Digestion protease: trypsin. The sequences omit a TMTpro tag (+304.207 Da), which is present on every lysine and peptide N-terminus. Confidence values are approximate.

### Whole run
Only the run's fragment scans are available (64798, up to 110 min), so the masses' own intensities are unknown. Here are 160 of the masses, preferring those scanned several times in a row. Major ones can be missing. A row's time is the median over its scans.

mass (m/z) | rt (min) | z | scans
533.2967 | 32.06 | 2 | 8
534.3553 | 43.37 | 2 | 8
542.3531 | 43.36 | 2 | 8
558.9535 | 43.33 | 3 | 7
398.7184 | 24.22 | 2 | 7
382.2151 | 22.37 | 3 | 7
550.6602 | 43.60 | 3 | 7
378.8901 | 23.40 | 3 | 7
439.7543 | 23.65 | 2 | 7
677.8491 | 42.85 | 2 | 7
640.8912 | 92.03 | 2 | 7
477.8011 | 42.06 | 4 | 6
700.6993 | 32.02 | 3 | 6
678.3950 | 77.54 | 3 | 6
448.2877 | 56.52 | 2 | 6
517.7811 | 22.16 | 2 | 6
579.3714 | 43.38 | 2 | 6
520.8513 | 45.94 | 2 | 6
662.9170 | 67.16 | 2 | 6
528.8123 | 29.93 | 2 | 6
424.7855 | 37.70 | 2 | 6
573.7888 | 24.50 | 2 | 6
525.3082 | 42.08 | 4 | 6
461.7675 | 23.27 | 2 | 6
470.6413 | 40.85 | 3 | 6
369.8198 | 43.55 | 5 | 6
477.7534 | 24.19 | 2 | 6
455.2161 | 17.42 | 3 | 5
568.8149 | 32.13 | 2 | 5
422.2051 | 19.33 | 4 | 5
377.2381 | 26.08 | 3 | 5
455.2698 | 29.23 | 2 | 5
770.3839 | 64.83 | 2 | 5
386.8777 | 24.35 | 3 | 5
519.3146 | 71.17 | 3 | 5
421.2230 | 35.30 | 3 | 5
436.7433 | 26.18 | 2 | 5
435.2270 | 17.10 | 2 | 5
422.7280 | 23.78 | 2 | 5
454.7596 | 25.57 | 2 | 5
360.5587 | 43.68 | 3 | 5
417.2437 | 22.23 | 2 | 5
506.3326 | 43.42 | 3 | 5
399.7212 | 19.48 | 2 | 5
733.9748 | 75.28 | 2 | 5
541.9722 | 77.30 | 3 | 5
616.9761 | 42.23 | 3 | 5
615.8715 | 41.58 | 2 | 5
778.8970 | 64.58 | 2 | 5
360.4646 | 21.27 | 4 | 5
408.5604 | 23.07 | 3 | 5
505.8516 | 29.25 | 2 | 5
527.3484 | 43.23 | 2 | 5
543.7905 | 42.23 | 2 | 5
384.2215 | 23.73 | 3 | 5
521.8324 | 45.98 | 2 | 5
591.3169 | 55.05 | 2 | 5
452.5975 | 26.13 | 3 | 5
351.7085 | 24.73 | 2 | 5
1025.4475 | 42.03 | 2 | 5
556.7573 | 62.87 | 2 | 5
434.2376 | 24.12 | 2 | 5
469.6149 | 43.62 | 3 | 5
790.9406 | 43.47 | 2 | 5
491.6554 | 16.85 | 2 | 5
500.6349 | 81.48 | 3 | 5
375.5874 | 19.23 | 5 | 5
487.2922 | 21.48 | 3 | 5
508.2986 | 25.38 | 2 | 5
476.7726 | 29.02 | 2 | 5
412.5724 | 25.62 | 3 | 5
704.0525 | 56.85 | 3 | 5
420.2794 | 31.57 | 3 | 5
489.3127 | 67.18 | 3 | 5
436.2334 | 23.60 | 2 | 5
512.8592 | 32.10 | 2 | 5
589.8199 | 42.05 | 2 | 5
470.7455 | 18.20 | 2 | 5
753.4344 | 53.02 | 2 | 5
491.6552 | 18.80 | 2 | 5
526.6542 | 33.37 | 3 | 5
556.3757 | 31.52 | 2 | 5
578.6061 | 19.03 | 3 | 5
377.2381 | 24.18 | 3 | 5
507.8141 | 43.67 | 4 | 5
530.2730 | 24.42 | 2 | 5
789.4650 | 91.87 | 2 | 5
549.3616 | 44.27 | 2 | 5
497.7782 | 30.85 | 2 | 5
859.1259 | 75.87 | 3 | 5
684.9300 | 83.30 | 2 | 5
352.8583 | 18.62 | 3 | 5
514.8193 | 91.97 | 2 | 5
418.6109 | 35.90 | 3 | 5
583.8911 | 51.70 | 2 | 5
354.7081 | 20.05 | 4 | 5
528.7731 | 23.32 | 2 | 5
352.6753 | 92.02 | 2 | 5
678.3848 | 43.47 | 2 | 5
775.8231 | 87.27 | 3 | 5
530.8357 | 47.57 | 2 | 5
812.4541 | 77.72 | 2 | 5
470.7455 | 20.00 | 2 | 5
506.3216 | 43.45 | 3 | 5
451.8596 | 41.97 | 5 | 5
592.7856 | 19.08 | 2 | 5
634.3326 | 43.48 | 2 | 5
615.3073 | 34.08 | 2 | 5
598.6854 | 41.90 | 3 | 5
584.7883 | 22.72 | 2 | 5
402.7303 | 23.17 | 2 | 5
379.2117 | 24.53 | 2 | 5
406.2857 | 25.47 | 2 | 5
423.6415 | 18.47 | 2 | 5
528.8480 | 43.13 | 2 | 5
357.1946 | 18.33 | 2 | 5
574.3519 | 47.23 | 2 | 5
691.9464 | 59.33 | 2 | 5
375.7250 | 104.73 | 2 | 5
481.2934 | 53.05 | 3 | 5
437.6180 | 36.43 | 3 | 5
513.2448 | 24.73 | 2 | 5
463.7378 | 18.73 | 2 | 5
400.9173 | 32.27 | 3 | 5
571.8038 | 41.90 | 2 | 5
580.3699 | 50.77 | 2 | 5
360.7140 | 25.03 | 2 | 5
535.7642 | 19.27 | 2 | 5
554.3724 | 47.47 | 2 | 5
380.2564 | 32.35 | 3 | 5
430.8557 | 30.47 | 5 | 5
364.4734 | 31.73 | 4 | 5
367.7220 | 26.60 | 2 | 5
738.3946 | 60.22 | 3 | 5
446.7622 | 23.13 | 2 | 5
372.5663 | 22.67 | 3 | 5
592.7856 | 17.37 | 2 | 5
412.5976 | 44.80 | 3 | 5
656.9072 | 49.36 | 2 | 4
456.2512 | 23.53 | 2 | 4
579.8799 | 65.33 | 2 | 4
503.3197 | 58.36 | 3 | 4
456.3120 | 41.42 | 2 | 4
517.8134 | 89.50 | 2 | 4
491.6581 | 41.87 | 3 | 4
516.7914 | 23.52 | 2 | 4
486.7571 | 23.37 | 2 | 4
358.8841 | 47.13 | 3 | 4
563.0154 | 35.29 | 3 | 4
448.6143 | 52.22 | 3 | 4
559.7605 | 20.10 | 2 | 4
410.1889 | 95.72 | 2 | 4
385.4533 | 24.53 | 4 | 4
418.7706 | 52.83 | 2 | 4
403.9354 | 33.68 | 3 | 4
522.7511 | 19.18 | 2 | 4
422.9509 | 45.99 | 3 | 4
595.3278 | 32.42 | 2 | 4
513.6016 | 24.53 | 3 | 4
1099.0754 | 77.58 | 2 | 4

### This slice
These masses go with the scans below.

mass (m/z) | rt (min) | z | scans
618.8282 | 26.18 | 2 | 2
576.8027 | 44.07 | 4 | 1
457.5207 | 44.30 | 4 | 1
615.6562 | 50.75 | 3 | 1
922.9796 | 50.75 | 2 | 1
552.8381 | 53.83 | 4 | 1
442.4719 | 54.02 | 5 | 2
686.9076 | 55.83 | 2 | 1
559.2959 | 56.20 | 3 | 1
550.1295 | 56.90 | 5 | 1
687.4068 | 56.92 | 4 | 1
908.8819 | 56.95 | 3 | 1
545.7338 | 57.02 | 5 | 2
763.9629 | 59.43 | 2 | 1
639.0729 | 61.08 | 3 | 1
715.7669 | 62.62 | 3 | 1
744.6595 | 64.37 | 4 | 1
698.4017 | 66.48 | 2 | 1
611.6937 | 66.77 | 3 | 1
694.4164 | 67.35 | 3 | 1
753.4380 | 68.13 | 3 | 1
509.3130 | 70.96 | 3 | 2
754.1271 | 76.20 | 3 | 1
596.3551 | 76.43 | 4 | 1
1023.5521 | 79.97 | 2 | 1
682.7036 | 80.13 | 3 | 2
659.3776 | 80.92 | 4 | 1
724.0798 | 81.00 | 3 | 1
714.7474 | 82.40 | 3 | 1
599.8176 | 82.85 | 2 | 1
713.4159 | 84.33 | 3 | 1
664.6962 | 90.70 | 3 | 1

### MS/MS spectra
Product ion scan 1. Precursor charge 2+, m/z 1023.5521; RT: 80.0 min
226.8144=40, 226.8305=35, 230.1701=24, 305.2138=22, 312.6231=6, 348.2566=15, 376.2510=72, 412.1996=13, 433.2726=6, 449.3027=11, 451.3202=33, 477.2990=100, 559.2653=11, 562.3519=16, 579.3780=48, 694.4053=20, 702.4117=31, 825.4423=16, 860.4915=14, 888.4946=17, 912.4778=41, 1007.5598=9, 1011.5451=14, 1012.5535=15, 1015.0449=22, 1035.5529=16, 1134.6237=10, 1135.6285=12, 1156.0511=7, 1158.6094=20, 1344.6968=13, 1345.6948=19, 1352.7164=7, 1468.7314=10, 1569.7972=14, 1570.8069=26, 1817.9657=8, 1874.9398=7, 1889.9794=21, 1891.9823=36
Sequence: ATPQWFVSMDQK
P(correct): 99%
Assignments: 305.2138: whole tag, 348.2566: a1, 376.2510: b1, 412.1996: internal PQW, 449.3027: a2, 451.3202: y1, 477.2990: b2, 559.2653: internal PQWF, 562.3519: y2-NH3, 579.3780: y2, 694.4053: y3, 702.4117: b4, 825.4423: y4, 860.4915: a5, 888.4946: b5, 912.4778: y5, 1007.5598: a6, 1011.5451: y6, 1012.5535: y6 iso1, 1015.0449: prec-NH3^2, 1035.5529: b6, 1134.6237: b7, 1135.6285: b7 iso1, 1158.6094: y7, 1344.6968: y8, 1345.6948: y8 iso1, 1352.7164: b9, 1569.7972: y10, 1570.8069: y10 iso1

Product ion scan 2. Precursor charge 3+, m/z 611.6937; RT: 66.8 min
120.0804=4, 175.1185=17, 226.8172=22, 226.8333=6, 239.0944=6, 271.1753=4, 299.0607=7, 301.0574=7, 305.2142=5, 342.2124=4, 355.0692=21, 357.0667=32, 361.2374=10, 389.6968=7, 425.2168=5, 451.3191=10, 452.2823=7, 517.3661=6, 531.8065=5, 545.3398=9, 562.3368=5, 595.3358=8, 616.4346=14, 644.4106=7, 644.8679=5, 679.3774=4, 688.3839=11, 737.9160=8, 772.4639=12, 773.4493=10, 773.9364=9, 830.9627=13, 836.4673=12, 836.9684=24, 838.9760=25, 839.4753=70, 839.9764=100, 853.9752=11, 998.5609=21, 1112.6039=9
Sequence: FLRNPEQVSVALR
P(correct): 99%
Assignments: 120.0804: imm. F, 175.1185: y1, 271.1753: y2-NH3, 305.2142: whole tag, 342.2124: y3-NH3, 361.2374: b3^2, 452.2823: b1, 545.3398: y5, 595.3358: b7^2, 644.4106: y6, 644.8679: b8^2, 679.3774: b9-H2O^2, 688.3839: b9^2, 737.9160: b10^2, 772.4639: y7, 998.5609: y9, 1112.6039: y10

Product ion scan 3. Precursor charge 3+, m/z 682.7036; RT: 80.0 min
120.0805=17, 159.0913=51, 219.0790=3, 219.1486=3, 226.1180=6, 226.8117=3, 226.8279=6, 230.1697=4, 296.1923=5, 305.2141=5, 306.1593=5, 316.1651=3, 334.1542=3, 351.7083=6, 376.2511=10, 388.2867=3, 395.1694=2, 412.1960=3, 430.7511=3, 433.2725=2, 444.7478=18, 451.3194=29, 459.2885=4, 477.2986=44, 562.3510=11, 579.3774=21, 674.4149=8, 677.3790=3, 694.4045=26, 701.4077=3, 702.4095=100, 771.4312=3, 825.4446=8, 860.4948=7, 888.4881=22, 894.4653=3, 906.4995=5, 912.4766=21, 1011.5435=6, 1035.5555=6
The same neutral mass as scan 1, at another charge and at about the same time. Shared peaks include that scan's b5, b6, y1, y2, y3, y4, y5 and y6.
Sequence: ATPQWFVSMDQK
P(correct): 99%
Assignments: 120.0805: imm. F, 159.0913: imm. W, 219.0790: internal SM, 226.1180: internal PQ, 305.2141: whole tag, 306.1593: internal WF-CO, 334.1542: internal WF, 376.2511: b1, 412.1960: internal PQW, 451.3194: y1, 459.2885: b2-H2O, 477.2986: b2, 562.3510: y2-NH3, 579.3774: y2, 674.4149: a4, 677.3790: y3-NH3, 694.4045: y3, 702.4095: b4, 825.4446: y4, 860.4948: a5, 888.4881: b5, 894.4653: y5-H2O, 912.4766: y5, 1011.5435: y6, 1035.5555: b6

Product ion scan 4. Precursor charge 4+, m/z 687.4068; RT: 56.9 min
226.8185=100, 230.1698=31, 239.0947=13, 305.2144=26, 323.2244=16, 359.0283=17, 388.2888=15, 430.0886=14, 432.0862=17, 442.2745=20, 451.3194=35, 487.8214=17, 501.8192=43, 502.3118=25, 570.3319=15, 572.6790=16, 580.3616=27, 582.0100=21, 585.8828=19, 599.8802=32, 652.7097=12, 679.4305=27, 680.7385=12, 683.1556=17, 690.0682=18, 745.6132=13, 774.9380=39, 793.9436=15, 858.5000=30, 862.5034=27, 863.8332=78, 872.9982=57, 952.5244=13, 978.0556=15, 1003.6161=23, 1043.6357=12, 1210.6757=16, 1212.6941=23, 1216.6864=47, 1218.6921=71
Sequence: no peptide assigned

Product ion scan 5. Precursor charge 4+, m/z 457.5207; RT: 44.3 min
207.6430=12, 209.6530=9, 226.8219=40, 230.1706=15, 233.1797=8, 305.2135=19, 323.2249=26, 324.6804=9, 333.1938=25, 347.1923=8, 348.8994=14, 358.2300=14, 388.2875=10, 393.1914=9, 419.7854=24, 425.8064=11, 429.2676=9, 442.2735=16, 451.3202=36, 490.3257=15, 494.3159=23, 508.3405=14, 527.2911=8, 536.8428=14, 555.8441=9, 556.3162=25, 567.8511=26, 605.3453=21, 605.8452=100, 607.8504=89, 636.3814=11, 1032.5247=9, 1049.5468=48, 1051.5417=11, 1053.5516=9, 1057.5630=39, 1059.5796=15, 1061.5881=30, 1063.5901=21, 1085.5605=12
Sequence: not identified

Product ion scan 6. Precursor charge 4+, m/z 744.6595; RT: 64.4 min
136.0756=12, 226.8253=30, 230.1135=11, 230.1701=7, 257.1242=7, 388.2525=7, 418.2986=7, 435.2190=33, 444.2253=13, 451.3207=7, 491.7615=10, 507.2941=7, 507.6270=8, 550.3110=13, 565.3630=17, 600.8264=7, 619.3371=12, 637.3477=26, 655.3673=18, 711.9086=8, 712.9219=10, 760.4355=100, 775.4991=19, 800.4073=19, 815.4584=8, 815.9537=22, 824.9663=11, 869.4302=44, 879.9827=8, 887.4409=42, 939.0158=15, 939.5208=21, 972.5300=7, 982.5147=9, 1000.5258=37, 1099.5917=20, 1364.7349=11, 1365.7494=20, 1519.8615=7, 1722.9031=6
Sequence: STGSYSLVTQQPLGGKAQFGGQR
P(correct): 90%
Assignments: 136.0756: imm. Y, 230.1135: internal TQ, 257.1242: internal QQ, 507.2941: y12^3, 507.6270: y12^3 iso1, 550.3110: b3, 619.3371: b4-H2O, 637.3477: b4, 655.3673: y10^2, 711.9086: y11^2, 760.4355: y12^2, 800.4073: b5, 815.9537: y13-NH3^2, 869.4302: b6-H2O, 879.9827: y14-NH3^2, 887.4409: b6, 939.0158: y15^2, 939.5208: y15^2 iso1, 972.5300: a7, 982.5147: b7-H2O, 1000.5258: b7, 1099.5917: b8, 1519.8615: y12

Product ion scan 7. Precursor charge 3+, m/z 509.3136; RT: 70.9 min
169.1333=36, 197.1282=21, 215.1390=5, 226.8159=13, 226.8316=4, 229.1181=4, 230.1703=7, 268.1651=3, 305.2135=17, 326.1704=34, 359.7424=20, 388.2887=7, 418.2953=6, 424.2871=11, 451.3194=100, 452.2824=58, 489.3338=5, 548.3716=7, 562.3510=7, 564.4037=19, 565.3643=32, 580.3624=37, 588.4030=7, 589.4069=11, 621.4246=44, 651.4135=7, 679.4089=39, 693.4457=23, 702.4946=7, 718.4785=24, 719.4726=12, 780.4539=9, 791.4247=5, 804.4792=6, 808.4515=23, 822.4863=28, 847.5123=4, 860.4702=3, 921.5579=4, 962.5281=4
Sequence: FLNEPGLK
P(correct): 99%
Assignments: 268.1651: internal PGL, 305.2135: whole tag, 359.7424: y4^2, 424.2871: a1, 451.3194: y1, 452.2824: b1, 564.4037: y2, 565.3643: b2, 621.4246: y3, 651.4135: a3, 679.4089: b3, 718.4785: y4, 780.4539: a4, 791.4247: b4-NH3, 808.4515: b4, 847.5123: y5, 962.5281: b6

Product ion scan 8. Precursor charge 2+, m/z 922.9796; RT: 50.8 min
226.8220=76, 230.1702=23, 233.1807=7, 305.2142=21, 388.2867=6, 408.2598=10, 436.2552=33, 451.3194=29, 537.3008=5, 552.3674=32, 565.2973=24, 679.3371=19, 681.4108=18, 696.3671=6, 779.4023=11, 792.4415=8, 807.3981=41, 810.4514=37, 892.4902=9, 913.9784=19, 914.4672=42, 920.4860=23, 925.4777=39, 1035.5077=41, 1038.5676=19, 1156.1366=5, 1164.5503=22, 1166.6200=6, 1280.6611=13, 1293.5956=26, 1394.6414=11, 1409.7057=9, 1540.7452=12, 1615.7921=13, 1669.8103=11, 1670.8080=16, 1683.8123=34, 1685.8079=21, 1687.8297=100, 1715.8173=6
Sequence: MENQIDEETK
P(correct): 99%
Assignments: 305.2142: whole tag, 408.2598: a1, 436.2552: b1, 451.3194: y1, 537.3008: a2, 552.3674: y2, 565.2973: b2, 679.3371: b3, 681.4108: y3, 779.4023: a4, 792.4415: y4-H2O, 807.3981: b4, 810.4514: y4, 892.4902: a5, 913.9784: prec-H2O^2, 914.4672: prec-NH3^2, 920.4860: b5, 925.4777: y5, 1035.5077: b6, 1038.5676: y6, 1164.5503: b7, 1166.6200: y7, 1280.6611: y8, 1293.5956: b8, 1394.6414: b9, 1409.7057: y9

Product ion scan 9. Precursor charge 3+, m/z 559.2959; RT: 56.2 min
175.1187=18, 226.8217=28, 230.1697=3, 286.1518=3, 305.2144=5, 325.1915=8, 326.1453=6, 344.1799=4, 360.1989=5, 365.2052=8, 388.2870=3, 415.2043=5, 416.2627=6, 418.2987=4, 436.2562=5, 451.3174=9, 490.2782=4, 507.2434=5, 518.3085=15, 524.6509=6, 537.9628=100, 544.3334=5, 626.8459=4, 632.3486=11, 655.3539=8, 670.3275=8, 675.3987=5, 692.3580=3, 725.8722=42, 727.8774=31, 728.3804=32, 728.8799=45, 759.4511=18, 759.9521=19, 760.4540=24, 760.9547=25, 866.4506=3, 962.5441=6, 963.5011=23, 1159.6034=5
Sequence: MGRPLM(+15.99)FYGQR
P(correct): 90%
Assignments: 175.1187: y1, 286.1518: y2-NH3, 305.2144: whole tag, 325.1915: b3^2, 360.1989: y3, 365.2052: b4-NH3^2, 436.2562: b1, 537.9628: prec-CH4SO^3, 632.3486: b3-NH3, 670.3275: y5, 866.4506: y7-CH4SO, 963.5011: y8-CH4SO

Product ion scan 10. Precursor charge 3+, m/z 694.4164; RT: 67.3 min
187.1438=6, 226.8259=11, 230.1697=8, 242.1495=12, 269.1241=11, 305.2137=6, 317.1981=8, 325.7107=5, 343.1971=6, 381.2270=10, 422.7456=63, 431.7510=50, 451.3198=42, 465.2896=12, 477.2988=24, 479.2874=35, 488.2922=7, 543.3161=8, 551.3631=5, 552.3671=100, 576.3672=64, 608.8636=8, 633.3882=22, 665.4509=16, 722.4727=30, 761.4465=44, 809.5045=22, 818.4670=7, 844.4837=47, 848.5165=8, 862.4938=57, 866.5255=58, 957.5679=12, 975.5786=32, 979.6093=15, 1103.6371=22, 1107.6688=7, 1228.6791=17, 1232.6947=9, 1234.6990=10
Sequence: unidentified

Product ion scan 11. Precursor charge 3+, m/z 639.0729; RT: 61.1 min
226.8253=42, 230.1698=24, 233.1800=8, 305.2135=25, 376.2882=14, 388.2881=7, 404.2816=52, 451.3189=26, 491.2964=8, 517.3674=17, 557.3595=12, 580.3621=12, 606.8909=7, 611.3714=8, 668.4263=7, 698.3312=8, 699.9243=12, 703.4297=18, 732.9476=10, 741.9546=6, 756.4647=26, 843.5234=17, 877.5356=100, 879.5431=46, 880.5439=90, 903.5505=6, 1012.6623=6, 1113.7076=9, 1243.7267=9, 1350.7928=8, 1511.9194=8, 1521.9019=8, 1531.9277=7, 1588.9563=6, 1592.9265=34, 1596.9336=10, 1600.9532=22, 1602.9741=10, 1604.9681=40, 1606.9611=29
Sequence: VLGEVTKEK
P(correct): 99%
Assignments: 305.2135: whole tag, 376.2882: a1, 404.2816: b1, 451.3189: y1, 517.3674: b2, 557.3595: y4^2, 580.3621: y2, 606.8909: y5^2, 668.4263: b7^2, 699.9243: y7^2, 703.4297: b4, 732.9476: b8^2, 756.4647: y8^2, 903.5505: b6, 1012.6623: y3, 1113.7076: y4, 1511.9194: y8

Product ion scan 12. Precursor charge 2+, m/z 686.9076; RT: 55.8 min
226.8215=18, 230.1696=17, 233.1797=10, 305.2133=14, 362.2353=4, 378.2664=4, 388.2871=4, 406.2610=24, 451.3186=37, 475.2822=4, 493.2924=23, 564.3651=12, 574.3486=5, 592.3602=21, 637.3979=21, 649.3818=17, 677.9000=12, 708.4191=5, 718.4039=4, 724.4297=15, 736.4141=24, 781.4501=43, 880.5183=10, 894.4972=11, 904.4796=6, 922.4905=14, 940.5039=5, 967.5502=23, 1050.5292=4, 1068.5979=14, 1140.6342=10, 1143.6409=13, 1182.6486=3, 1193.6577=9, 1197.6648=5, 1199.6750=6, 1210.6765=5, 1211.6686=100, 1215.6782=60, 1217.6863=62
Sequence: TSVGSWK
P(correct): 99%
Assignments: 305.2133: whole tag, 378.2664: a1, 406.2610: b1, 451.3186: y1, 475.2822: b2-H2O, 493.2924: b2, 564.3651: a3, 574.3486: b3-H2O, 592.3602: b3, 637.3979: y2, 649.3818: b4, 677.9000: prec-H2O^2, 708.4191: a5, 718.4039: b5-H2O, 724.4297: y3, 736.4141: b5, 781.4501: y4, 880.5183: y5, 894.4972: a6, 904.4796: b6-H2O, 922.4905: b6, 967.5502: y6

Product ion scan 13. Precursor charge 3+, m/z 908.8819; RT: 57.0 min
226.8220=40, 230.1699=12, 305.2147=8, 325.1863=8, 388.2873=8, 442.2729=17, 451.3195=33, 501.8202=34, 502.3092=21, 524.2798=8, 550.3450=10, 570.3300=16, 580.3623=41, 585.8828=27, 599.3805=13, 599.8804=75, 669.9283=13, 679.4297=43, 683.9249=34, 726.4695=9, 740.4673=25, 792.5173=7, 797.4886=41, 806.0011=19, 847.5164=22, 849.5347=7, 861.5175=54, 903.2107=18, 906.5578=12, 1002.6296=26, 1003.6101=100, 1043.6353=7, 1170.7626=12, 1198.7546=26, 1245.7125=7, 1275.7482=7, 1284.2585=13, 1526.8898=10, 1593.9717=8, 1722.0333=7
Sequence: HQKPVPALNQPGGIVEK
P(correct): 99%
Assignments: 305.2147: whole tag, 325.1863: internal PGGI, 442.2729: b1, 451.3195: y1, 501.8202: b3^2, 502.3092: y7^2, 524.2798: internal PALNQ, 550.3450: b4^2, 570.3300: b2, 580.3623: y2, 599.8804: b5^2, 679.4297: y3, 683.9249: b7^2, 740.4673: b8^2, 792.5173: y4, 797.4886: b9^2, 849.5347: y5, 861.5175: b10^2, 903.2107: prec-NH3^3, 906.5578: y6, 1002.6296: b3, 1003.6101: y7, 1170.7626: a5, 1198.7546: b5, 1245.7125: y9, 1526.8898: y12, 1593.9717: b9, 1722.0333: b10

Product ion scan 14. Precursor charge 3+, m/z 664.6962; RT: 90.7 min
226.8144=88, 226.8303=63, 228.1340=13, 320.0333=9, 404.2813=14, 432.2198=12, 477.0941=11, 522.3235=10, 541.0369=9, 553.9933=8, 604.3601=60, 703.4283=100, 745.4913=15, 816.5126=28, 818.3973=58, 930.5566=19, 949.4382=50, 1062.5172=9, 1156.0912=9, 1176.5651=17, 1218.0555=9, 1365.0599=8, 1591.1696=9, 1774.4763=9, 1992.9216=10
Sequence: VEAVINLMGESIAGER
P(correct): 99%
Assignments: 228.1340: internal IN, 404.2813: b1, 432.2198: y4, 604.3601: b3, 703.4283: b4, 816.5126: b5, 818.3973: y8, 930.5566: b6, 949.4382: y9, 1062.5172: y10, 1176.5651: y11

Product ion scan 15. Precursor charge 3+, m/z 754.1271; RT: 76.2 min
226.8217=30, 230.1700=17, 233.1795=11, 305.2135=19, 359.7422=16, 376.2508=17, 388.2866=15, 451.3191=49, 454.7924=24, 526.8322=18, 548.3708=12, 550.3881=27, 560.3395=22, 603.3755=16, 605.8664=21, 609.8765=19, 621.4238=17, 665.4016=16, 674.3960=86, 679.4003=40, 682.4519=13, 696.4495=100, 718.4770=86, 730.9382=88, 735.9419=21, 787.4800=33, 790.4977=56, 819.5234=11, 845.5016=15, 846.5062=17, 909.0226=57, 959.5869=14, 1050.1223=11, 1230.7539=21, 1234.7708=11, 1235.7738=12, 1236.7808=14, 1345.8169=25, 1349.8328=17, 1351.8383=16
Sequence: SKLDGTFIPLEK
P(correct): 90%
Assignments: 305.2135: whole tag, 451.3191: y1, 526.8322: b4^2, 605.8664: b6^2, 679.4003: b7^2, 735.9419: b8^2, 790.4977: y4

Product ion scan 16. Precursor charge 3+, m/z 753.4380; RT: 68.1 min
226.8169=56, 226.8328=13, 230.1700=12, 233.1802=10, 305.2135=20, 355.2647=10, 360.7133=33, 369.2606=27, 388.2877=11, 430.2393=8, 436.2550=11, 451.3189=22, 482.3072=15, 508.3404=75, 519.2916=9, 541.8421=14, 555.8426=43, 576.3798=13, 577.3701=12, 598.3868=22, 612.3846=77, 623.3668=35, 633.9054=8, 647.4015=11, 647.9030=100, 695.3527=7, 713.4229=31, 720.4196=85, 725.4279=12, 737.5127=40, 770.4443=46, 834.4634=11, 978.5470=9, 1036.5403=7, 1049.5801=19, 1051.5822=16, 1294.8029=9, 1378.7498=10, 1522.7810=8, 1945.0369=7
Sequence: KPEFLAMNPNGK
P(correct): 90%
Assignments: 305.2135: whole tag, 369.2606: b1^2, 451.3189: y1, 482.3072: b3^2, 508.3404: y2, 555.8426: b4^2, 612.3846: b5^2, 647.9030: b6^2, 713.4229: b7^2, 737.5127: b1, 770.4443: b8^2, 1294.8029: b6

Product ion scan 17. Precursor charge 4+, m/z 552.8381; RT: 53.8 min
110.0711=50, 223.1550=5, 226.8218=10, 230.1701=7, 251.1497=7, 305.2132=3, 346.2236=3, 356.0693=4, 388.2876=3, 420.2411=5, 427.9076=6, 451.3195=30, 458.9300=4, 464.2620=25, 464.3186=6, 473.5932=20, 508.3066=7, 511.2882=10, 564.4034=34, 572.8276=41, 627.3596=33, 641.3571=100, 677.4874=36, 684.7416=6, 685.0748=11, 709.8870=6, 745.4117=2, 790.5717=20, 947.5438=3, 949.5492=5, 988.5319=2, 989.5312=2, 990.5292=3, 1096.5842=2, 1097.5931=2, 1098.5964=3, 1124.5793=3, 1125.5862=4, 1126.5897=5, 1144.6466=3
Sequence: DKYEHHLLLK
P(correct): 99%
Assignments: 110.0711: imm. H, 223.1550: internal HL-CO, 251.1497: internal HL, 305.2132: whole tag, 420.2411: b1, 427.9076: b5^3, 451.3195: y1, 464.3186: y5^2, 473.5932: b6^3, 508.3066: b3^2, 511.2882: b7^3, 564.4034: y2, 572.8276: b4^2, 641.3571: b5^2, 677.4874: y3, 709.8870: b6^2, 790.5717: y4, 1144.6466: b4

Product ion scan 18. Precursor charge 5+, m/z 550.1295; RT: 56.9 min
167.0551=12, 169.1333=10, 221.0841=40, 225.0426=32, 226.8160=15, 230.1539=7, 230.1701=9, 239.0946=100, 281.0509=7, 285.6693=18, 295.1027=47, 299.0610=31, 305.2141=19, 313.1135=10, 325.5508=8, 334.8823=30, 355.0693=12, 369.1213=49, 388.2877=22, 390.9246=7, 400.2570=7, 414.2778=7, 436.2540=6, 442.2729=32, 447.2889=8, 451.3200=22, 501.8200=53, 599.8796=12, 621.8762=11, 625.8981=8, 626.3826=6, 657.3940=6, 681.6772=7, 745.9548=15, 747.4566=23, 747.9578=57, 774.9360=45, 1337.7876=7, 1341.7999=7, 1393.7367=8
Sequence: no reliable match

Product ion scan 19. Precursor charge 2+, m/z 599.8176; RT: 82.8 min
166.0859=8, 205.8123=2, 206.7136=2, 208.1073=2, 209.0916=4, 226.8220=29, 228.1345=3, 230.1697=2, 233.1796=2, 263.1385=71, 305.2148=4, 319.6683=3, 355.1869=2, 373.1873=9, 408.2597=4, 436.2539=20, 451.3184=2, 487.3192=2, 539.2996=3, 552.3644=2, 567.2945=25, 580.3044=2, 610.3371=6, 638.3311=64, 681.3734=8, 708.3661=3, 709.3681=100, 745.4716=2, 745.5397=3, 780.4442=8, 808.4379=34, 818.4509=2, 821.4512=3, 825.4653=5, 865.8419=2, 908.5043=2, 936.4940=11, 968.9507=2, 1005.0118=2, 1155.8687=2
Sequence: MMAAVQPF
P(correct): 99%
Assignments: 166.0859: y1, 228.1345: internal VQ, 263.1385: y2, 305.2148: whole tag, 373.1873: y3-H2O, 408.2597: a1, 436.2539: b1, 539.2996: a2, 567.2945: b2, 610.3371: a3, 638.3311: b3, 681.3734: a4, 709.3681: b4, 780.4442: a5, 808.4379: b5, 908.5043: a6, 936.4940: b6

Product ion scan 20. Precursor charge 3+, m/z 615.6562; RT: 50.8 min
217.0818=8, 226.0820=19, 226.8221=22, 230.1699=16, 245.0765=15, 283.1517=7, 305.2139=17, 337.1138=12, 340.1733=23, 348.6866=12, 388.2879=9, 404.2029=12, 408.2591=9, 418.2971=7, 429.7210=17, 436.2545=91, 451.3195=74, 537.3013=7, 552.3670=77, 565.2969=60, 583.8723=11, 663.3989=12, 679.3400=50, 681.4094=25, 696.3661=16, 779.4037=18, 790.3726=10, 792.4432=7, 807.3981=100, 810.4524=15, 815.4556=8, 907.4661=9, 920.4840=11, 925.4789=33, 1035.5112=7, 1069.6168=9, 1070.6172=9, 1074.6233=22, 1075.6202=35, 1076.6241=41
Same neutral mass as scan 8, in a different charge state and at about the same time. Recurring here: scan 8's b4, b5, b6, y1, y2, y3, y4 and y5.
Sequence: MENQIDEETK
P(correct): 99%
Assignments: 217.0818: internal DE-CO, 245.0765: internal DE, 305.2139: whole tag, 408.2591: a1, 436.2545: b1, 451.3195: y1, 537.3013: a2, 552.3670: y2, 565.2969: b2, 663.3989: y3-H2O, 679.3400: b3, 681.4094: y3, 779.4037: a4, 790.3726: b4-NH3, 792.4432: y4-H2O, 807.3981: b4, 810.4524: y4, 907.4661: y5-H2O, 920.4840: b5, 925.4789: y5, 1035.5112: b6

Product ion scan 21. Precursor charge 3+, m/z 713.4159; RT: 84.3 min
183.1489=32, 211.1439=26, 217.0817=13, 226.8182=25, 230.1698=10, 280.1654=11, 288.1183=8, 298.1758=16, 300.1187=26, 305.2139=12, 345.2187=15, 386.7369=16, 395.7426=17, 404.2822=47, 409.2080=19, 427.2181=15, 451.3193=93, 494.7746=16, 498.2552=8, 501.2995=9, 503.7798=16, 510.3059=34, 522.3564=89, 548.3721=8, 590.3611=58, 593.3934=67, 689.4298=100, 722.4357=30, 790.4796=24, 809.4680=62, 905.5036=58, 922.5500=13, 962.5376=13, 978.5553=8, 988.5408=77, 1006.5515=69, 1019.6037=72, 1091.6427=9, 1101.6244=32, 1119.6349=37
Sequence: VWVTDTIPLSEAAK
P(correct): 99%
Assignments: 183.1489: internal IP-CO, 211.1439: internal IP, 217.0817: internal TD, 280.1654: internal PLS-H2O, 288.1183: internal SEA, 298.1758: internal PLS, 305.2139: whole tag, 404.2822: b1, 427.2181: internal DTIP, 451.3193: y1, 498.2552: internal PLSEA, 501.2995: y7-H2O^2, 510.3059: y7^2, 522.3564: y2, 590.3611: b2, 593.3934: y3, 689.4298: b3, 722.4357: y4, 790.4796: b4, 809.4680: y5, 905.5036: b5, 922.5500: y6, 978.5553: a6, 988.5408: b6-H2O, 1006.5515: b6, 1019.6037: y7, 1091.6427: a7, 1101.6244: b7-H2O, 1119.6349: b7

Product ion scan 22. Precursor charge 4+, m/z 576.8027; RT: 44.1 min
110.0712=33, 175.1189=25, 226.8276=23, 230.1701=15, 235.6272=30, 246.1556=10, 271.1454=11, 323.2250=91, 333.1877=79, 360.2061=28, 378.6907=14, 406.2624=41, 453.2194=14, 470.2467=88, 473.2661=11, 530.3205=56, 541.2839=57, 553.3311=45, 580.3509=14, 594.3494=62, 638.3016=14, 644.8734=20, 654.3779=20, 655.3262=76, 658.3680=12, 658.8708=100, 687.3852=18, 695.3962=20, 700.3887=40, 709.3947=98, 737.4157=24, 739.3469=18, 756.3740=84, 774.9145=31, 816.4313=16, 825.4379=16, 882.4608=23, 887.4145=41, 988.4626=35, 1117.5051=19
Sequence: no confident match

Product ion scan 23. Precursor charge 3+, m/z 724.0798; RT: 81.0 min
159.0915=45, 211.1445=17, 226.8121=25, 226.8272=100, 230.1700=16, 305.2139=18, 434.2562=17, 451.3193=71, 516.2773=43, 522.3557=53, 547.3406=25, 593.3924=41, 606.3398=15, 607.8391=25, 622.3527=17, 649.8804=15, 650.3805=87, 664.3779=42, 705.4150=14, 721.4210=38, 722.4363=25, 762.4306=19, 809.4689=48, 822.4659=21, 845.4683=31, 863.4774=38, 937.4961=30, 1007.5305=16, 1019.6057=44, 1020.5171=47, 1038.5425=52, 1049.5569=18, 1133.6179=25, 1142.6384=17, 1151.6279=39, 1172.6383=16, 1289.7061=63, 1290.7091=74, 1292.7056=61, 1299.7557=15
Compared with scan 21, this peptide measures about 31.99 Da heavier. The peaks in common include scan 21's y1, y2, y3, y4, y5 and y7. Moved by the same mass: that scan's b2 to 622.3527, b3 to 721.4210, b4 to 822.4659, b5 to 937.4961, b6 to 1038.5425.
Sequence: VW(+31.99)VTDTIPLSEAAK
P(correct): 90%
Assignments: 159.0915: imm. W, 211.1445: internal IP, 305.2139: whole tag, 451.3193: y1, 522.3557: y2, 593.3924: y3, 622.3527: b2, 705.4150: y4-NH3, 721.4210: b3, 722.4363: y4, 809.4689: y5, 822.4659: b4, 937.4961: b5, 1019.6057: y7, 1038.5425: b6, 1133.6179: b7-H2O, 1151.6279: b7

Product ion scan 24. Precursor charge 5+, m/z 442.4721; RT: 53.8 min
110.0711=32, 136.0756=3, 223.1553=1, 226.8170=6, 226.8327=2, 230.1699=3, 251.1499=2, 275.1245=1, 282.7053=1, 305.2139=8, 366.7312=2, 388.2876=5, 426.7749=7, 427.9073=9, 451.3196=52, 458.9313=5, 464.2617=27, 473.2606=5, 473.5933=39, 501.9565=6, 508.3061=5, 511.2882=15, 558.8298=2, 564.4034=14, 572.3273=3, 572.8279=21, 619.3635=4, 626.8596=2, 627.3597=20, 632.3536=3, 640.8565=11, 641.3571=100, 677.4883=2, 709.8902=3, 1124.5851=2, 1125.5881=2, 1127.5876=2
Same neutral mass as scan 17, in a different charge state and at about the same time. Shared peaks include that scan's b5^2, b5^3, b6^2, b6^3, b7^3, y1, y2 and y3.
Sequence: DKYEHHLLLK
P(correct): 99%
Assignments: 110.0711: imm. H, 136.0756: imm. Y, 223.1553: internal HL-CO, 251.1499: internal HL, 275.1245: internal HH, 282.7053: y2^2, 305.2139: whole tag, 426.7749: b2^2, 427.9073: b5^3, 451.3196: y1, 473.5933: b6^3, 508.3061: b3^2, 511.2882: b7^3, 564.4034: y2, 572.8279: b4^2, 632.3536: b5-H2O^2, 641.3571: b5^2, 677.4883: y3, 709.8902: b6^2

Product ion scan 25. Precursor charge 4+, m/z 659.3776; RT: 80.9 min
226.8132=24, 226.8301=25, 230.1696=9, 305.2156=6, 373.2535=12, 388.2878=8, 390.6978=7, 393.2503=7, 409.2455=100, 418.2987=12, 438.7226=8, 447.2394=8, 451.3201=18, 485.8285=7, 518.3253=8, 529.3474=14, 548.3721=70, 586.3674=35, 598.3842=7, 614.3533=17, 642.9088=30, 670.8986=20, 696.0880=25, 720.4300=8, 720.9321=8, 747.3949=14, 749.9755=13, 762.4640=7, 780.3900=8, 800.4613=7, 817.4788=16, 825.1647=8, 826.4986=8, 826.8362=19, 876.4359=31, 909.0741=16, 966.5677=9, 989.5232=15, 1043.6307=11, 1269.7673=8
Sequence: NVNDELM(+15.99)TLLNSSKK
P(correct): 99%
Assignments: 305.2156: whole tag, 451.3201: y1, 485.8285: y3^2, 518.3253: b2, 529.3474: y4^2, 586.3674: y5^2, 614.3533: b3-H2O, 642.9088: y6^2, 747.3949: b4, 749.9755: y8^2, 876.4359: b5, 989.5232: b6

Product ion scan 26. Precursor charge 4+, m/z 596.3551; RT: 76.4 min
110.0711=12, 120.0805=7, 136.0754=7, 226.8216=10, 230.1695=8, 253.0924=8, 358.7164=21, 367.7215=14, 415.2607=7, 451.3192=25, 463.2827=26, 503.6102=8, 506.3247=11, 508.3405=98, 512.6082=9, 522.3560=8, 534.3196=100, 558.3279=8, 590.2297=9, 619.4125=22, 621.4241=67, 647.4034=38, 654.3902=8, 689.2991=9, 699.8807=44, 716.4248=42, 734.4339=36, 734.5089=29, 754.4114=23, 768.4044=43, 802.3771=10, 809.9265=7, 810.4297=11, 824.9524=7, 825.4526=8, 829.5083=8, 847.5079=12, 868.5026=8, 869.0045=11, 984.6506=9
Sequence: GTAISLVEAHDHLLLGK
P(correct): 99%
Assignments: 110.0711: imm. H, 253.0924: internal HD, 451.3192: y1, 463.2827: b2, 506.3247: a3, 508.3405: y2, 512.6082: b12^3, 534.3196: b3, 619.4125: a4, 621.4241: y3, 647.4034: b4, 654.3902: y9^2, 699.8807: b11^2, 716.4248: b5-H2O, 734.4339: b5, 734.5089: y4, 768.4044: b12^2, 824.9524: b13^2, 825.4526: b13^2 iso1, 829.5083: b6-H2O, 868.5026: y13^2, 869.0045: y13^2 iso1, 984.6506: y6

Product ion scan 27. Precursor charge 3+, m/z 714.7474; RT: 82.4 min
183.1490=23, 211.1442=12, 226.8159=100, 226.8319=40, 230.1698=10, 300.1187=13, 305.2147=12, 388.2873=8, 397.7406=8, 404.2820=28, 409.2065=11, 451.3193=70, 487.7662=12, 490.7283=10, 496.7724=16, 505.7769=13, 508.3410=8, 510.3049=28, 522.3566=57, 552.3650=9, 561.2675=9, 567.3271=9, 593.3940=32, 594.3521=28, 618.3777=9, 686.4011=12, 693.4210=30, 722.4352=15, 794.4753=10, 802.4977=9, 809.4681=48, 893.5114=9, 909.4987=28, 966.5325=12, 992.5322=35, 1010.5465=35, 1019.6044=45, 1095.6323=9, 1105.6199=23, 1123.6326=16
Against scan 21, this peptide measures about 3.99 Da heavier. Shared peaks include scan 21's b1, y1, y2, y3, y4, y5, y7 and y7^2. Moved by the same mass: that scan's b2 to 594.3521, b3 to 693.4210, b4 to 794.4753, b5 to 909.4987, b6 to 1010.5465.
Sequence: VW(+3.99)VTDTIPLSEAAK
P(correct): 90%
Assignments: 183.1490: internal IP-CO, 211.1442: internal IP, 305.2147: whole tag, 404.2820: b1, 451.3193: y1, 510.3049: y7^2, 522.3566: y2, 593.3940: y3, 594.3521: b2, 693.4210: b3, 722.4352: y4, 794.4753: b4, 809.4681: y5, 909.4987: b5, 992.5322: b6-H2O, 1010.5465: b6, 1019.6044: y7, 1095.6323: a7, 1105.6199: b7-H2O, 1123.6326: b7

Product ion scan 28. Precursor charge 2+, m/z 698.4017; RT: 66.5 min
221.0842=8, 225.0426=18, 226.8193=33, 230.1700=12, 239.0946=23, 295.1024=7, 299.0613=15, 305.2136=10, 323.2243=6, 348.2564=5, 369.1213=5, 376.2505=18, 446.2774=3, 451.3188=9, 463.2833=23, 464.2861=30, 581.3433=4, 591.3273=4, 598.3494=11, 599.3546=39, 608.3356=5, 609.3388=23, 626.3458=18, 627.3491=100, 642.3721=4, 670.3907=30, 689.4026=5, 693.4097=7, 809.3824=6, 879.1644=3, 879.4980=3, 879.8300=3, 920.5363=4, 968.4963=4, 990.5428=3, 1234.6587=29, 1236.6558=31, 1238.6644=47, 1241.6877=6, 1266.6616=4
Sequence: TTSVLNMGLR
P(correct): 80%
Assignments: 305.2136: whole tag, 689.4026: prec-H2O^2, 693.4097: b4, 920.5363: b6, 990.5428: y9

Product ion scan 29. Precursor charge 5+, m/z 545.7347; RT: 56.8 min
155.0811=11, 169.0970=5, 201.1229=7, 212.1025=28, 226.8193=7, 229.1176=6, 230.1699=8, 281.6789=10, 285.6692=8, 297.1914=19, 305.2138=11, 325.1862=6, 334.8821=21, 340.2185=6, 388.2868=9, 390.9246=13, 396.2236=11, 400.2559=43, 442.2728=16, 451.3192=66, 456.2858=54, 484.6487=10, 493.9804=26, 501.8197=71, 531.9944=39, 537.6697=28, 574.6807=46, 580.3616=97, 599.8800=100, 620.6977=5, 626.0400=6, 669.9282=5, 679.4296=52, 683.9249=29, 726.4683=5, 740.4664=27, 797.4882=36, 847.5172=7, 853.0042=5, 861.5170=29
Same neutral mass as scan 13, in a different charge state and at about the same time. Shared peaks include that scan's b5^2, b7^2, b8^2, b9^2, b10^2, y1, y2 and y3.
Sequence: HQKPVPALNQPGGIVEK
P(correct): 99%
Assignments: 155.0811: internal PG, 169.0970: internal PA, 201.1229: internal VE-CO, 212.1025: internal PGG, 229.1176: internal VE, 281.6789: y2-H2O^2, 285.6692: b2^2, 305.2138: whole tag, 325.1862: internal PGGI, 334.8821: b3^3, 340.2185: y3^2, 396.2236: internal PALN, 400.2559: b5^3, 442.2728: b1, 451.3192: y1, 456.2858: b7^3, 493.9804: b8^3, 501.8197: b3^2, 531.9944: b9^3, 574.6807: b10^3, 580.3616: y2, 599.8800: b5^2, 626.0400: b12^3, 679.4296: y3, 683.9249: b7^2, 740.4664: b8^2, 797.4882: b9^2, 853.0042: b10-NH3^2, 861.5170: b10^2

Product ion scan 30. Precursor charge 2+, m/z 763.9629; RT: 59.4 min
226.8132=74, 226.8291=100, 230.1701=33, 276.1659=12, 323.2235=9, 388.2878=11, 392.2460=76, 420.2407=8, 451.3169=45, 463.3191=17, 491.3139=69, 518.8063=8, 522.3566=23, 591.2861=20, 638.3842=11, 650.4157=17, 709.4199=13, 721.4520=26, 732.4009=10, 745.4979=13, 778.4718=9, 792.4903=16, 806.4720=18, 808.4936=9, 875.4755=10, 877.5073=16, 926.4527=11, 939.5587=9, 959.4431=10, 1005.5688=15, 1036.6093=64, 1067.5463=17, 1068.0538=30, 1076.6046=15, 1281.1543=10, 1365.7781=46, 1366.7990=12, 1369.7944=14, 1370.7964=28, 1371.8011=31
Sequence: SVPFAAQAK
P(correct): 99%
Assignments: 392.2460: b1, 451.3169: y1, 463.3191: a2, 491.3139: b2, 518.8063: y7^2, 522.3566: y2, 650.4157: y3, 721.4520: y4, 778.4718: a5, 792.4903: y5, 806.4720: b5, 877.5073: b6, 939.5587: y6, 1005.5688: b7, 1036.6093: y7, 1076.6046: b8

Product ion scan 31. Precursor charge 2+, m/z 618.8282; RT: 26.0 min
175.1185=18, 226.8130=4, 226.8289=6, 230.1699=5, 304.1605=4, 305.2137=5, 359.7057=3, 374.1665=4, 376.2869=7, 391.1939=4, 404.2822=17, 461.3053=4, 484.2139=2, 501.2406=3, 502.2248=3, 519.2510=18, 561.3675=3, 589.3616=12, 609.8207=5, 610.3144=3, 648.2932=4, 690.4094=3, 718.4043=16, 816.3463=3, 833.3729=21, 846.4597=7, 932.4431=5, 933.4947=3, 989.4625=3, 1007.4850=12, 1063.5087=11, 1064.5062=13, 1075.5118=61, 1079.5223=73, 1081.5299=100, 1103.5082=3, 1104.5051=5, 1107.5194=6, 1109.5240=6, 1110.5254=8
Sequence: VGQEQSER
P(correct): 99%
Assignments: 175.1185: y1, 304.1605: y2, 305.2137: whole tag, 374.1665: y3-NH3, 376.2869: a1, 391.1939: y3, 404.2822: b1, 461.3053: b2, 501.2406: y4-H2O, 502.2248: y4-NH3, 519.2510: y4, 561.3675: a3, 589.3616: b3, 609.8207: prec-H2O^2, 610.3144: prec-NH3^2, 648.2932: y5, 690.4094: a4, 718.4043: b4, 816.3463: y7-NH3, 833.3729: y7, 846.4597: b5, 933.4947: b6

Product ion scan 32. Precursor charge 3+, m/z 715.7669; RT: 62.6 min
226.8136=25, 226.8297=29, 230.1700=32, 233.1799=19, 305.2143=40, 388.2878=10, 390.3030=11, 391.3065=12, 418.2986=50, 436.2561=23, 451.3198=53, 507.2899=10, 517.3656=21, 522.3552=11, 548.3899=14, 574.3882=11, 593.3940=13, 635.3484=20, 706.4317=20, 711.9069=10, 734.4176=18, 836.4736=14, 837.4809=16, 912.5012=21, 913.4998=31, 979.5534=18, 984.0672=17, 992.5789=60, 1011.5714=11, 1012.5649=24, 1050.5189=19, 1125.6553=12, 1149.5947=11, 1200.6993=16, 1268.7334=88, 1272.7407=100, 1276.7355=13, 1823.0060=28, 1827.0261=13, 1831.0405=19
Sequence: MAQVSNDVLKK
P(correct): 99%
Assignments: 305.2143: whole tag, 436.2561: b1, 451.3198: y1, 507.2899: b2, 548.3899: y4^2, 635.3484: b3, 734.4176: b4, 1050.5189: b7, 1149.5947: b8

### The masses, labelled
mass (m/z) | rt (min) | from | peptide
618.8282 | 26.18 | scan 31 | VGQEQSER
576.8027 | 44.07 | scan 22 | unknown
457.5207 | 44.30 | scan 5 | unknown
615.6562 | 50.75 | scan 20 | MENQIDEETK
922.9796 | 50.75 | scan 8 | MENQIDEETK
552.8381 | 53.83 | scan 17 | DKYEHHLLLK
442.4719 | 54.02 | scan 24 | DKYEHHLLLK
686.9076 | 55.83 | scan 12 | TSVGSWK
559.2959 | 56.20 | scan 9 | MGRPLM(+15.99)FYGQR
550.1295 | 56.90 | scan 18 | unknown
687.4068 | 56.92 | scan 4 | unknown
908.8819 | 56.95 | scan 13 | HQKPVPALNQPGGIVEK
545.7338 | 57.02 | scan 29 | HQKPVPALNQPGGIVEK
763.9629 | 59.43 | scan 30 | SVPFAAQAK
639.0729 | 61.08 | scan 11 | VLGEVTKEK
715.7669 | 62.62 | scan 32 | MAQVSNDVLKK
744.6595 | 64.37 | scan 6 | STGSYSLVTQQPLGGKAQFGGQR
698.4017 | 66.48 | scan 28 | TTSVLNMGLR (uncertain)
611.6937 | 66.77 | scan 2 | FLRNPEQVSVALR
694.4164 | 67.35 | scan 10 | unknown
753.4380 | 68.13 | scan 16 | KPEFLAMNPNGK
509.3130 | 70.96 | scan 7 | FLNEPGLK
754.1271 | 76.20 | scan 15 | SKLDGTFIPLEK
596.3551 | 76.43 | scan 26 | GTAISLVEAHDHLLLGK
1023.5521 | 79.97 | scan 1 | ATPQWFVSMDQK
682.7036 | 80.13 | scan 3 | ATPQWFVSMDQK
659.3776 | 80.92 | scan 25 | NVNDELM(+15.99)TLLNSSKK
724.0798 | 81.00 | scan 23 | VW(+31.99)VTDTIPLSEAAK
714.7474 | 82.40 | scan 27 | VW(+3.99)VTDTIPLSEAAK
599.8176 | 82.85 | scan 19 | MMAAVQPF
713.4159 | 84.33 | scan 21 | VWVTDTIPLSEAAK
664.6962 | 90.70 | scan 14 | VEAVINLMGESIAGER